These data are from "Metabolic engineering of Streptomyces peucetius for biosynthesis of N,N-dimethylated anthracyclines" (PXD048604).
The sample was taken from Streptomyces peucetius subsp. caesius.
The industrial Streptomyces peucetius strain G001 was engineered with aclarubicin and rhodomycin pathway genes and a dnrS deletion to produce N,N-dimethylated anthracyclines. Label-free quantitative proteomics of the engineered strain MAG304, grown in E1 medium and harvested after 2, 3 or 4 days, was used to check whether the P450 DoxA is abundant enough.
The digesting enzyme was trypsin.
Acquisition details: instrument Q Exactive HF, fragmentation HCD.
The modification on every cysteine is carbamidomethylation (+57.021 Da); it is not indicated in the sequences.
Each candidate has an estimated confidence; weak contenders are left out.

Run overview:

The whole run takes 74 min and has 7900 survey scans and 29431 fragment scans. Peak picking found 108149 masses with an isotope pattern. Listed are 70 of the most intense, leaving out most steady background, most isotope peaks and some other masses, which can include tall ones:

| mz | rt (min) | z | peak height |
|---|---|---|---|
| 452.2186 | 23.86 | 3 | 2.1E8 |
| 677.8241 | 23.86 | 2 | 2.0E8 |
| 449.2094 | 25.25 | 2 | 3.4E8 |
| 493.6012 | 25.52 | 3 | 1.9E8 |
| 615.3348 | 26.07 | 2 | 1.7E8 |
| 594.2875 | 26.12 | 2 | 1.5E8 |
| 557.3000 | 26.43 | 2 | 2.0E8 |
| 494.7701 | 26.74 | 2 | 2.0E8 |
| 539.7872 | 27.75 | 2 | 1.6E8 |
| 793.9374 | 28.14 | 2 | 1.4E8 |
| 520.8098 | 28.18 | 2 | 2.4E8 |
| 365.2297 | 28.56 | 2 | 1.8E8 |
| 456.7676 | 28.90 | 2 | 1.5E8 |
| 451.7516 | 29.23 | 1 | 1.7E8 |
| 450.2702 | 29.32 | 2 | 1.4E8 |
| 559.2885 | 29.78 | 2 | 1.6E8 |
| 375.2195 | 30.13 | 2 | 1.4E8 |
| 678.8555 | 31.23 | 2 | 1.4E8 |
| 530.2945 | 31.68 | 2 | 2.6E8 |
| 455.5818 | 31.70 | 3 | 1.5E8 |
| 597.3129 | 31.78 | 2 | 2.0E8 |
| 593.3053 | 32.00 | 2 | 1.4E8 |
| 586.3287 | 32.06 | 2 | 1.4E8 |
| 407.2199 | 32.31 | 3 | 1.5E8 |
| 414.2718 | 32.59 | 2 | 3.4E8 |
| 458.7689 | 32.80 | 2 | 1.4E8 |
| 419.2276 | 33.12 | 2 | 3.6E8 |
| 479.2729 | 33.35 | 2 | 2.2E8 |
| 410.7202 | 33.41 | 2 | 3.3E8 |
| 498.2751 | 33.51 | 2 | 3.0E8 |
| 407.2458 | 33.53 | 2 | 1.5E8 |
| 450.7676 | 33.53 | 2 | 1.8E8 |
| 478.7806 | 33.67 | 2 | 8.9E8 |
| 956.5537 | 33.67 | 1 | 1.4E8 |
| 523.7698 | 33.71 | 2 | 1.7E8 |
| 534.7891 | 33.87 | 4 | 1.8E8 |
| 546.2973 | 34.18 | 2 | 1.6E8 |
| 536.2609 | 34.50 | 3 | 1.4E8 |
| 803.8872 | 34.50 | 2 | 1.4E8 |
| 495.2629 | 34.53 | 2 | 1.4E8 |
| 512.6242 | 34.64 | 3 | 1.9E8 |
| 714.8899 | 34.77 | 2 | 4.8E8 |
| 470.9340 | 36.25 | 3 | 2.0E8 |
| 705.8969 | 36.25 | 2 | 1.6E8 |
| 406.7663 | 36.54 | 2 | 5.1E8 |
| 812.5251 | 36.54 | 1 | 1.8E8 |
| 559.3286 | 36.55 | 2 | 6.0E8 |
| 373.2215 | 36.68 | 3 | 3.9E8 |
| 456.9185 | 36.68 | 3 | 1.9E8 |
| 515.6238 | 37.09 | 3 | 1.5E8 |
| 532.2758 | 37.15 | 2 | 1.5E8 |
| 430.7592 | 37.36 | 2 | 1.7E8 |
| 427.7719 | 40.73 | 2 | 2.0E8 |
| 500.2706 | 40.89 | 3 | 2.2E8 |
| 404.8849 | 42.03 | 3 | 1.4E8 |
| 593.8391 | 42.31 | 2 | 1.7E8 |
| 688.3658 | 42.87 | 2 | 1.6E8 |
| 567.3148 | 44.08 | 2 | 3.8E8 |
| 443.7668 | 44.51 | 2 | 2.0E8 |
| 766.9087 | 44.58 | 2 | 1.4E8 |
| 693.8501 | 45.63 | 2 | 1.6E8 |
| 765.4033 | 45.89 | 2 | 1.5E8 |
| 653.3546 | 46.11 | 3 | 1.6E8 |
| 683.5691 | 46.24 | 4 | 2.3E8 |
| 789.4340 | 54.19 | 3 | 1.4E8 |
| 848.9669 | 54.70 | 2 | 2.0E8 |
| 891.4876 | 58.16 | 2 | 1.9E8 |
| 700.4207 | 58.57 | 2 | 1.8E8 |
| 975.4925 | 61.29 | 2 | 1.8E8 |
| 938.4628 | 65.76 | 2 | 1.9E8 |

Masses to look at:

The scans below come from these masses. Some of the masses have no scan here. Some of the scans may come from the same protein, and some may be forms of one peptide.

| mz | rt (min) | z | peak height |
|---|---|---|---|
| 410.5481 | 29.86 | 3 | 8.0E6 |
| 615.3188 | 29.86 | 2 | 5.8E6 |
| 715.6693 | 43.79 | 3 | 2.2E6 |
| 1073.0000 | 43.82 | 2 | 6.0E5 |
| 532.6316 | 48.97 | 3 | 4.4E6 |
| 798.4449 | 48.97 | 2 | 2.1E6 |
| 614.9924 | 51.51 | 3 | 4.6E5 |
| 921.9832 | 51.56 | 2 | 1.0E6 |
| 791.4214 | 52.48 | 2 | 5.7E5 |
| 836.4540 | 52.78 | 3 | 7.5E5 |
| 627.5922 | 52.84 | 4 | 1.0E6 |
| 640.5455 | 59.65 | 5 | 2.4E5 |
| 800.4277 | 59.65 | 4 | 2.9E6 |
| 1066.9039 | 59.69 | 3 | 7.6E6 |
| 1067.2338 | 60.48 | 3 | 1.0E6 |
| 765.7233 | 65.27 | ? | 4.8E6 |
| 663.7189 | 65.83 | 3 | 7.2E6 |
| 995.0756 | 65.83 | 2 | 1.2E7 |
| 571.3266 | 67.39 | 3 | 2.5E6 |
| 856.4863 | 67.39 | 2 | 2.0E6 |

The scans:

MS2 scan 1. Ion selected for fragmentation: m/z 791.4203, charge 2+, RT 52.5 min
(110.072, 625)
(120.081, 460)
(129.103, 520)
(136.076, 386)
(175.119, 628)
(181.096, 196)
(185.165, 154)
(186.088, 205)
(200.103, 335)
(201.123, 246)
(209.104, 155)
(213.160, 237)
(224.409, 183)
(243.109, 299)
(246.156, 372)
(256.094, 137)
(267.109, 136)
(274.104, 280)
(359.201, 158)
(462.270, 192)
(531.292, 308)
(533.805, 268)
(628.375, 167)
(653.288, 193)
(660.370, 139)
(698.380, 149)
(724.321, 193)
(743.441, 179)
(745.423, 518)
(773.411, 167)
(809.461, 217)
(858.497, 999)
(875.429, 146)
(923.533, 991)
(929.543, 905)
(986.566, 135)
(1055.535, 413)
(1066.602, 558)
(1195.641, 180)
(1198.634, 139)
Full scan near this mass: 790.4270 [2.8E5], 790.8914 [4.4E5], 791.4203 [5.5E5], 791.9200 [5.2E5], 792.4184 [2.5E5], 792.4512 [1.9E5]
First choice: ADSLEHALSLAVEAR 99%
What each peak is:
ion	m/z
y1	175.119
y2	246.156
y7	745.423
y8	858.497
y9	929.543
y10	1066.602
y10^2	533.805
y11	1195.641
y13^2	698.380
b3	274.104
b6	653.288
b7	724.321
b3-H2O	256.094
internal SL	201.123
internal HA	209.104
internal EH	267.109
H immonium	110.072

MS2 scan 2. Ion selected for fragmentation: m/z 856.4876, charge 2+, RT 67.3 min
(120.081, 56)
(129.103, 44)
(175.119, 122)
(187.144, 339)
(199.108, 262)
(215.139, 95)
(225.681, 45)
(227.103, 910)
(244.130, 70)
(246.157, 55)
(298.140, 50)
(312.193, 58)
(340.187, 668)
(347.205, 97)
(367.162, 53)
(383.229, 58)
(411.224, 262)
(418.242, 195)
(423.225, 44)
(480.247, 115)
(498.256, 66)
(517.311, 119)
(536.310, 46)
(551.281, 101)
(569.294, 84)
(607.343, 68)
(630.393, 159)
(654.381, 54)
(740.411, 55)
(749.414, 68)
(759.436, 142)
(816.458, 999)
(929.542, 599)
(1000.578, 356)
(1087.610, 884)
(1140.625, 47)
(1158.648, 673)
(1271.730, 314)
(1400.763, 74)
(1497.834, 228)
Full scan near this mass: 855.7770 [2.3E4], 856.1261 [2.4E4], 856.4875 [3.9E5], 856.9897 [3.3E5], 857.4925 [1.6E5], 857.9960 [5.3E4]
First choice: TLPELASALGELVATAR 99%
What each peak is:
ion	m/z
y1	175.119
y2	246.157
y3	347.205
y4	418.242
y5	517.311
y6	630.393
y7	759.436
y8	816.458
y9	929.542
y10	1000.578
y11	1087.610
y12	1158.648
y13	1271.730
y14	1400.763
y15	1497.834
y15^2	749.414
b2	215.139
b3	312.193
y12-H2O	1140.625
y15-H2O^2	740.411
b4-H2O	423.225
b5-H2O	536.310
b6-H2O	607.343
a2	187.144
internal PE-CO	199.108
internal PE	227.103
internal ATA	244.130
internal LPE	340.187
internal PELA	411.224
internal PELAS	498.256
internal PELASA	569.294

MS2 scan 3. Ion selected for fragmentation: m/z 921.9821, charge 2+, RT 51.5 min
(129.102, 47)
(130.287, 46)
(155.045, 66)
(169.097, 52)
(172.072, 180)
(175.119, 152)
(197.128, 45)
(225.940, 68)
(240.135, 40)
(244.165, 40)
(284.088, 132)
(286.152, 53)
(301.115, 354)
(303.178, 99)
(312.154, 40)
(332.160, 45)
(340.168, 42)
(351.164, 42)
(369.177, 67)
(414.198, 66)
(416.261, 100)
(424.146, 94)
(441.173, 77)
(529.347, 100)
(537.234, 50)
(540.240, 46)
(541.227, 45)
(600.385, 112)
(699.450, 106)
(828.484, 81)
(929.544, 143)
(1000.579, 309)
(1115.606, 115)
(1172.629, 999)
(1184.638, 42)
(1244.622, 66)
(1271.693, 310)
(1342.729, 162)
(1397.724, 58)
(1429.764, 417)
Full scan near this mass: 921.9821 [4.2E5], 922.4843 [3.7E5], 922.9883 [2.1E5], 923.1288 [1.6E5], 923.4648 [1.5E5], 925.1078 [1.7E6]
First choice: GNEISAVGDATEVALIQR 99%
What each peak is:
ion	m/z
y1	175.119
y2	303.178
y3	416.261
y4	529.347
y5	600.385
y6	699.450
y8	929.544
y9	1000.579
y10	1115.606
y11	1172.629
y12	1271.693
y13	1342.729
y14	1429.764
b2	172.072
b3	301.115
b4	414.198
y2-NH3	286.152
b2-NH3	155.045
b3-NH3	284.088

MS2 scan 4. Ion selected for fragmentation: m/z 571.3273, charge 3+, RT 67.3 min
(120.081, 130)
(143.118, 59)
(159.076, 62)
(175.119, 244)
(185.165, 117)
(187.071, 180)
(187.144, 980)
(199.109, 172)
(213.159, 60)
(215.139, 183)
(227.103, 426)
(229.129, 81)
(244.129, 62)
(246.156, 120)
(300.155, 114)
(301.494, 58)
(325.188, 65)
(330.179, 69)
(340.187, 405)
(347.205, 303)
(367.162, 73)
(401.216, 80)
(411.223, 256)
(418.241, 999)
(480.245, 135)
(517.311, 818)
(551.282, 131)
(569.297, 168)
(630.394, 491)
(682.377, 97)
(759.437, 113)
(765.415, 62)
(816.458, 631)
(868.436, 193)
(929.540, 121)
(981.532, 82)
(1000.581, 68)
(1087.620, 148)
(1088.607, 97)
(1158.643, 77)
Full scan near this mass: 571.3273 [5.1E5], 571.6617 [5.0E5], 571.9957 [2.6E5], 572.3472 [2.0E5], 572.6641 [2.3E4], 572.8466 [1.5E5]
Same neutral mass as scan 2, in a different charge state and at about the same time. Recurring here: scan 2's y5, y6, y7, y8, y9, y10, y11 and y12.
First choice: TLPELASALGELVATAR 99%
What each peak is:
ion	m/z
y1	175.119
y2	246.156
y3	347.205
y4	418.241
y5	517.311
y6	630.394
y7	759.437
y8	816.458
y9	929.540
y10	1000.581
y11	1087.620
y12	1158.643
b2	215.139
y2-NH3	229.129
y3-NH3	330.179
y4-NH3	401.216
b8-H2O	765.415
a2	187.144
internal AS	159.076
internal LV-CO	185.165
internal GE	187.071
internal PE-CO	199.109
internal LV	213.159
internal PE	227.103
internal ATA	244.129
internal LGE	300.155
internal LPE	340.187
internal PELA	411.223
internal PELASA	569.297

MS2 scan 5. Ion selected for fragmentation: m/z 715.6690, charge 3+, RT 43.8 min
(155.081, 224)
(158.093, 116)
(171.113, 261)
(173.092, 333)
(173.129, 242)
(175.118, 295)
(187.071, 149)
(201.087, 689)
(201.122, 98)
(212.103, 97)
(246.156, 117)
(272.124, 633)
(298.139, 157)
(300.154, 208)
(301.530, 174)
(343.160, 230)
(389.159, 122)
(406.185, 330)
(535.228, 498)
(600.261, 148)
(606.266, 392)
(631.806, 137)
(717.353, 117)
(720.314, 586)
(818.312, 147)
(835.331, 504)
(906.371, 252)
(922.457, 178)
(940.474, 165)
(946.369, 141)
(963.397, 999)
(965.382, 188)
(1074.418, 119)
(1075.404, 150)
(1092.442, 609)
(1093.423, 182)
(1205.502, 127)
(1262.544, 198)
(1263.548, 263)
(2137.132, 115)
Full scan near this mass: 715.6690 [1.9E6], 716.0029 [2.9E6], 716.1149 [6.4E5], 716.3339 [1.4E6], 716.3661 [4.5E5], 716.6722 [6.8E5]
First choice: AEAAAGELGLGIEGADNAECAR 99%
What each peak is:
ion	m/z
y1	175.118
y2	246.156
y3	406.185
y4	535.228
y5	606.266
y6	720.314
y7	835.331
y8	906.371
y9	963.397
y10	1092.442
y11	1205.502
y12	1262.544
b2	201.087
b3	272.124
b4	343.160
b7	600.261
b11	940.474
y1-NH3	158.093
y3-NH3	389.159
y7-NH3	818.312
y9-NH3	946.369
y10-H2O	1074.418
y10-NH3	1075.404
b11-H2O	922.457
a2	173.092
internal LG	171.113
internal GE	187.071
internal GEL	300.154
y12+i	1263.548

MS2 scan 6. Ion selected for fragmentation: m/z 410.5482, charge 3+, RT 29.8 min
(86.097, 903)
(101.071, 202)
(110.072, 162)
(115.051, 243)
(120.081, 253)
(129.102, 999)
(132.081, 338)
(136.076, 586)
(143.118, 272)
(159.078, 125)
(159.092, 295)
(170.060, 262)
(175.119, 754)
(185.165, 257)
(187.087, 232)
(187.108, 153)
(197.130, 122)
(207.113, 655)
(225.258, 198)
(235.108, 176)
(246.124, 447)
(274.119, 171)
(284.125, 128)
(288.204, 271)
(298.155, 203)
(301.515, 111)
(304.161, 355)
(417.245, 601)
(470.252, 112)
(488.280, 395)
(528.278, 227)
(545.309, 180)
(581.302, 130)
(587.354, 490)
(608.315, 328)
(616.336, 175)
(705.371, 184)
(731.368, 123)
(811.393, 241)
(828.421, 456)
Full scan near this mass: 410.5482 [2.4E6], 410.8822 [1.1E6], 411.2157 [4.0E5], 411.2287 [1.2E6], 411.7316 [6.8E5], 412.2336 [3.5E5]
First choice: SWKPDAQLER 99%
What each peak is:
ion	m/z
y1	175.119
y2	304.161
y3	417.245
y4	545.309
y5	616.336
y6	731.368
y7	828.421
b2	274.119
y4-NH3	528.278
y7-NH3	811.393
y8-NH3^2	470.252
a2	246.124
internal PDA	284.125
L/I immonium	86.097
Q immonium	101.071
W immonium	159.092

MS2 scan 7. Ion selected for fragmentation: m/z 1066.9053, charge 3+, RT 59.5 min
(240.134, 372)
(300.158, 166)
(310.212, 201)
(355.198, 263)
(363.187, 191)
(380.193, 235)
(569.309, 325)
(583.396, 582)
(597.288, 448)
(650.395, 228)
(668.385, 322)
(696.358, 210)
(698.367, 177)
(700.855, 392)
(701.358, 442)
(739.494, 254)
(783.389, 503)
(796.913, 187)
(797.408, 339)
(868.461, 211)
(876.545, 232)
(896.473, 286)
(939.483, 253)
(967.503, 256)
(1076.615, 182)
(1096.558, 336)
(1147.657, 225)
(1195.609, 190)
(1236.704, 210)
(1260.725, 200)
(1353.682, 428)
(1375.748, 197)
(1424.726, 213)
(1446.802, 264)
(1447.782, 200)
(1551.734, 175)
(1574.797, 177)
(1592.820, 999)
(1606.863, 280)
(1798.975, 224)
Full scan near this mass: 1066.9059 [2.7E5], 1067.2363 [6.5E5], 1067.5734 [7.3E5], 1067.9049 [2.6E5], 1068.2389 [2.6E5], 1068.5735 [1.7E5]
First choice: GTPVITVKPNSAAVEAAPAAGTVEALSVSFSEK 90%
What each peak is:
ion	m/z
y3	363.187
y5	597.288
y6	696.358
y7	783.389
y8	896.473
y9	967.503
y10	1096.558
y11	1195.609
y13	1353.682
y14	1424.726
y16	1592.820
y16^2	796.913
b4	355.198
b13	1236.704
b17	1606.863
y16-H2O	1574.797
b7-H2O	650.395
b11-H2O	1076.615
b12-H2O	1147.657
b15-H2O	1446.802
b15-NH3	1447.782
internal AAP	240.134
internal PVI	310.212
y16^2+i	797.408

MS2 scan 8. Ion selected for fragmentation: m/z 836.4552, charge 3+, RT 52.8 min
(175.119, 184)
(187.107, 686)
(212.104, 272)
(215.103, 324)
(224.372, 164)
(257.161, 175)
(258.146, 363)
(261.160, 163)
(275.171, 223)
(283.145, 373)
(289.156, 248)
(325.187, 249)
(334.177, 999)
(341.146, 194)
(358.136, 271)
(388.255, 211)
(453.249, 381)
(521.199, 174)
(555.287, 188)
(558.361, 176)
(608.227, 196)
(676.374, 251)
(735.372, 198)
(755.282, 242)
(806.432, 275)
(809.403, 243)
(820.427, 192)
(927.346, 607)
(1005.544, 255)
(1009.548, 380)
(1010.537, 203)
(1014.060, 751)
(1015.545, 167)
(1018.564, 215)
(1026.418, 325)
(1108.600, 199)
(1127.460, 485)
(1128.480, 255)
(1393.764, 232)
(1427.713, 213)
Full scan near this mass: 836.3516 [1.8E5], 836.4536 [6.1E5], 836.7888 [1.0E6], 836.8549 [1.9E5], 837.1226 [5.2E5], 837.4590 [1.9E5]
First choice: IGYFPNLTHATALVGHQEGIIQK 90%
What each peak is:
ion	m/z
y2	275.171
y3	388.255
y5	558.361
y9	1009.548
y10	1108.600
y13	1393.764
y19^2	1014.060
b3	334.177
y2-H2O	257.161
y2-NH3	258.146
y19-NH3^2	1005.544
internal PNL	325.187
Likely interfering peptide: DVSGWTVGDFSYSDH/2 at m/z 836.35, with b2 215.103, y3 358.136, y4 521.199, y5 608.227, y8 927.346, y9 1026.418, y10 1127.460

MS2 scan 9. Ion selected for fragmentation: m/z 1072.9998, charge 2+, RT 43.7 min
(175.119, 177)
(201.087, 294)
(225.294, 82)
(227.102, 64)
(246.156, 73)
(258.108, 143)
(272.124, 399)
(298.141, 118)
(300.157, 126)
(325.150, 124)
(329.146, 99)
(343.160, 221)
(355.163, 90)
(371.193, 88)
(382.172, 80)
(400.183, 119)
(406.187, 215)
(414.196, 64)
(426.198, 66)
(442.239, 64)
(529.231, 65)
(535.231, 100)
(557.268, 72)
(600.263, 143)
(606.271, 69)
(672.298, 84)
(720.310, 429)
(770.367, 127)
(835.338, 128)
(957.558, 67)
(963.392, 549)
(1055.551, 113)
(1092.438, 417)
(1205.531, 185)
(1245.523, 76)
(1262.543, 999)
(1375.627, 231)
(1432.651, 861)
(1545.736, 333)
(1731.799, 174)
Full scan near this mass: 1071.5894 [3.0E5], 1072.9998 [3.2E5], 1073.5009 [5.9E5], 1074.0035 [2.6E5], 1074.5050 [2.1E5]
The same neutral mass as scan 5, in a different charge state and at about the same time. Shared peaks include that scan's y3, y4, y5, y6, y7, y9, y10 and y12.
First choice: AEAAAGELGLGIEGADNAECAR 99%
What each peak is:
ion	m/z
y1	175.119
y2	246.156
y3	406.187
y4	535.231
y5	606.271
y6	720.310
y7	835.338
y9	963.392
y10	1092.438
y11	1205.531
y12	1262.543
y13	1375.627
y14	1432.651
y15	1545.736
y17	1731.799
b2	201.087
b3	272.124
b4	343.160
b5	414.196
b7	600.263
b9	770.367
y12-NH3	1245.523
b4-H2O	325.150
internal AGE	258.108
internal GEL	300.157
internal AAGE	329.146
internal AGEL	371.193

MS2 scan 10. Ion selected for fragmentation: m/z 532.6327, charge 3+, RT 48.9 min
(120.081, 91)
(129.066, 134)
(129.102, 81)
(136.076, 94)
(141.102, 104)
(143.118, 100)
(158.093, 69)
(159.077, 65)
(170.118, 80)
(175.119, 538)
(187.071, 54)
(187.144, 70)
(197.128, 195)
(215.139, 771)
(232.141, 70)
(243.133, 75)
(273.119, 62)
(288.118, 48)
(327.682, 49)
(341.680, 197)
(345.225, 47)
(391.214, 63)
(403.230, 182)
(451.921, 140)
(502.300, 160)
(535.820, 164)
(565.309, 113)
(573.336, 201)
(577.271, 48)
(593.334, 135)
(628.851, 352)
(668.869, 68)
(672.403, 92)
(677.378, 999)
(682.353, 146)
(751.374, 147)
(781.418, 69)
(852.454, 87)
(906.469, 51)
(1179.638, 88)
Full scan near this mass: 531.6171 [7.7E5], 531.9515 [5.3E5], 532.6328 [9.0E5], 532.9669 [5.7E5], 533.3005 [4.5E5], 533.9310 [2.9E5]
First choice: EIPADRLEVAVLDR 99%
What each peak is:
ion	m/z
y1	175.119
y3	403.230
y4	502.300
y5	573.336
y6	672.403
y9^2	535.820
y10^2	593.334
y11^2	628.851
y12^2	677.378
y12^3	451.921
b2	243.133
b6	682.353
b6^2	341.680
y1-NH3	158.093
y2-NH3	273.119
y12-NH3^2	668.869
b8-H2O	906.469
a2	215.139
internal AD	187.071
Likely interfering peptide: TGEVLSVGVGEGYLGR/3 at m/z 531.62, with b2 159.077, y2 232.141, b3 288.118, y3 345.225, y5 565.309, y7 751.374

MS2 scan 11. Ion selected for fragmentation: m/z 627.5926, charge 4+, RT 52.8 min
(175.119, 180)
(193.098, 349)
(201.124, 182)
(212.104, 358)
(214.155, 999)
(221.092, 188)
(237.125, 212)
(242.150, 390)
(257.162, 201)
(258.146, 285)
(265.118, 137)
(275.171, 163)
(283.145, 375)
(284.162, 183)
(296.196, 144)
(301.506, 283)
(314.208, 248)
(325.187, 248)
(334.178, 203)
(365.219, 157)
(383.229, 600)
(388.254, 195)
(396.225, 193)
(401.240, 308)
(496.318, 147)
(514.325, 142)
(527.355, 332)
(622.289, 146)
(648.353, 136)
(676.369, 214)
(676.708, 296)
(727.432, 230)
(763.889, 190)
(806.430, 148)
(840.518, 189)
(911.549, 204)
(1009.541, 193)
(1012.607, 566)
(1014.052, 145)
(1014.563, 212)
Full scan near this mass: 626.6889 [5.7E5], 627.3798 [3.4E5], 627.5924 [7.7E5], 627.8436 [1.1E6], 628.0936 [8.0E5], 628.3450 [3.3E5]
The same neutral mass as scan 8, at another charge and at about the same time. Shared peaks include that scan's b3, y2, y3, y9 and y19^2.
First choice: IGYFPNLTHATALVGHQEGIIQK 60%
What each peak is:
ion	m/z
y2	275.171
y3	388.254
y9	1009.541
y19^2	1014.052
y19^3	676.369
b3	334.178
y2-H2O	257.162
y2-NH3	258.146
y19^3+i	676.708

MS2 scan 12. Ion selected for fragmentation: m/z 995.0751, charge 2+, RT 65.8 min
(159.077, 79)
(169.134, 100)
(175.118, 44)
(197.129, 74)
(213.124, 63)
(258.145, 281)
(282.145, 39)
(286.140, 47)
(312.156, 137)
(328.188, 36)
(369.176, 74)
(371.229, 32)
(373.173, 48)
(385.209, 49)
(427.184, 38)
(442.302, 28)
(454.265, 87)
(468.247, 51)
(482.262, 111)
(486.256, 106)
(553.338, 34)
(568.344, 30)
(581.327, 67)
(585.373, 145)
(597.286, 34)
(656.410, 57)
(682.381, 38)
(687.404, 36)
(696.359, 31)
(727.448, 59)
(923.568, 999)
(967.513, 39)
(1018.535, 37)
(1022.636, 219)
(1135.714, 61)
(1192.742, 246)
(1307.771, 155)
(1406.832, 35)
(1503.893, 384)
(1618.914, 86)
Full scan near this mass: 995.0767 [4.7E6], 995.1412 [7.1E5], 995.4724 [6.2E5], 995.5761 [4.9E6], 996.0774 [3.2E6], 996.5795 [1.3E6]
First choice: TGVLDPVDGLVPVAAPLSIR 99%
What each peak is:
ion	m/z
y1	175.118
y5	585.373
y6	656.410
y7	727.448
y9	923.568
y10	1022.636
y11	1135.714
y12	1192.742
y13	1307.771
y14	1406.832
y15	1503.893
y16	1618.914
b2	159.077
b3	258.145
b4	371.229
b5	486.256
b7	682.381
b10	967.513
y5-NH3	568.344
b5-H2O	468.247
internal PV-CO	169.134
internal PV	197.129
internal DGL	286.140
internal DPV	312.156
internal VLD	328.188
internal PVDG	369.176
internal GVLD	385.209
internal DPVD	427.184
internal PVDGL	482.262
internal PVDGLV	581.327

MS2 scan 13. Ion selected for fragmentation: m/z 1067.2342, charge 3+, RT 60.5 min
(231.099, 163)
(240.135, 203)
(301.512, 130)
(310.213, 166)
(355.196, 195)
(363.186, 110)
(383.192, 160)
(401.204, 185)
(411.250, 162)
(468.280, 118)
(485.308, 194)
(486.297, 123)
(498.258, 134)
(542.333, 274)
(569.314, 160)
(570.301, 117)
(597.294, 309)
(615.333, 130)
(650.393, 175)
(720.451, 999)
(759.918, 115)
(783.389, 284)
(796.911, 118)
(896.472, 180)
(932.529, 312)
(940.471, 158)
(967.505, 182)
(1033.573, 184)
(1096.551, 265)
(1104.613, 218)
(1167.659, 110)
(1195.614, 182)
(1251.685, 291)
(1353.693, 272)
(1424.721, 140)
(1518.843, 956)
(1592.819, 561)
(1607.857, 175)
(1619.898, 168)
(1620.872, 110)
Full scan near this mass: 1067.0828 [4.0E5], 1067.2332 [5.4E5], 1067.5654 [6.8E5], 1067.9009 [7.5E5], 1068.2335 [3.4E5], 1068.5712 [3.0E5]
Against scan 7, the neutral mass is about 0.99 Da heavier. Recurring here: scan 7's y8, y9, y10, y11, y13, y14, y16 and y16^2. Shifted by that mass: that scan's b17 to 1607.857.
First choice: GTPVITVKPN(+0.98)SAAVEAAPAAGTVEALSVSFSEK 65%
What each peak is:
ion	m/z
y3	363.186
y5	597.294
y7	783.389
y8	896.472
y9	967.505
y10	1096.551
y11	1195.614
y13	1353.693
y14	1424.721
y16	1592.819
y16^2	796.911
b4	355.196
b5	468.280
b17	1607.857
y7-H2O^2	383.192
b7-H2O	650.393
b16-H2O^2	759.918
internal AAP	240.135
internal PVI	310.213
internal TVEA	401.204

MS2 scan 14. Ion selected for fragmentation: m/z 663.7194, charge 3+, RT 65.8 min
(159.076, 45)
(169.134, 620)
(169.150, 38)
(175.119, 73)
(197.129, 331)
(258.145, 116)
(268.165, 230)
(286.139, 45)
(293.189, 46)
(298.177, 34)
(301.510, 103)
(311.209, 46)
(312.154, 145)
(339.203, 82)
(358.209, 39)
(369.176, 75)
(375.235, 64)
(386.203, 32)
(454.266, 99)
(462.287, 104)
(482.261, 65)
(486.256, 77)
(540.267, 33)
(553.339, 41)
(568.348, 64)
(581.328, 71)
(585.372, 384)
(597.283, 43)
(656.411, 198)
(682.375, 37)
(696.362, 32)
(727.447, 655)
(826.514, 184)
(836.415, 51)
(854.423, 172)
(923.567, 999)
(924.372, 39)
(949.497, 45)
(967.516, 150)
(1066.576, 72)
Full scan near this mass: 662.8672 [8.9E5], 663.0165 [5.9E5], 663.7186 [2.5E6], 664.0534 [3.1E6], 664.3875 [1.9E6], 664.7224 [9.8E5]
Same neutral mass as scan 12, in a different charge state and at about the same time. The peaks in common include that scan's b5, b7, b10, y1, y5, y6, y7 and y9.
First choice: TGVLDPVDGLVPVAAPLSIR 99%
What each peak is:
ion	m/z
y1	175.119
y3	375.235
y5	585.372
y5^2	293.189
y6	656.411
y7	727.447
y8	826.514
y9	923.567
y9^2	462.287
b2	159.076
b3	258.145
b5	486.256
b7	682.375
b9	854.423
b10	967.516
b11	1066.576
y3-NH3	358.209
y5-NH3	568.348
b9-H2O	836.415
b10-H2O	949.497
internal PV-CO	169.134
internal PV	197.129
internal PVA	268.165
internal DGL	286.139
internal PLS	298.177
internal DPV	312.154
internal PVAA	339.203
internal PVDG	369.176
internal PVDGL	482.261
internal PVDGLV	581.328

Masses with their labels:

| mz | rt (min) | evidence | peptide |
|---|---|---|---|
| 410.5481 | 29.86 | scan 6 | SWKPDAQLER |
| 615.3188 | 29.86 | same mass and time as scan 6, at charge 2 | SWKPDAQLER |
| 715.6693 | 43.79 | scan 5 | AEAAAGELGLGIEGADNAECAR |
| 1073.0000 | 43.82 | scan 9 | AEAAAGELGLGIEGADNAECAR |
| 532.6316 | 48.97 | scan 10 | EIPADRLEVAVLDR |
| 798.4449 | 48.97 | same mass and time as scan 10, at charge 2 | EIPADRLEVAVLDR |
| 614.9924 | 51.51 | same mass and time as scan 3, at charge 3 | GNEISAVGDATEVALIQR |
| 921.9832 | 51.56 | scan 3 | GNEISAVGDATEVALIQR |
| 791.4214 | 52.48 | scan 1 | ADSLEHALSLAVEAR |
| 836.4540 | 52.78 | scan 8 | IGYFPNLTHATALVGHQEGIIQK |
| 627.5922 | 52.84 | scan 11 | IGYFPNLTHATALVGHQEGIIQK (uncertain) |
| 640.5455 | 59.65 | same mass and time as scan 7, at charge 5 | GTPVITVKPNSAAVEAAPAAGTVEALSVSFSEK |
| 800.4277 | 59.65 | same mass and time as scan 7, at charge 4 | GTPVITVKPNSAAVEAAPAAGTVEALSVSFSEK |
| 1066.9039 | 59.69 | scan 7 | GTPVITVKPNSAAVEAAPAAGTVEALSVSFSEK |
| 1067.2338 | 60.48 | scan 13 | GTPVITVKPN(+0.98)SAAVEAAPAAGTVEALSVSFSEK (uncertain) |
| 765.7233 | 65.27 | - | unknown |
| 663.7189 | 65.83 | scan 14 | TGVLDPVDGLVPVAAPLSIR |
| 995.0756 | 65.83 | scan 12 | TGVLDPVDGLVPVAAPLSIR |
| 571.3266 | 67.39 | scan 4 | TLPELASALGELVATAR |
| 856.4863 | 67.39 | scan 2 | TLPELASALGELVATAR |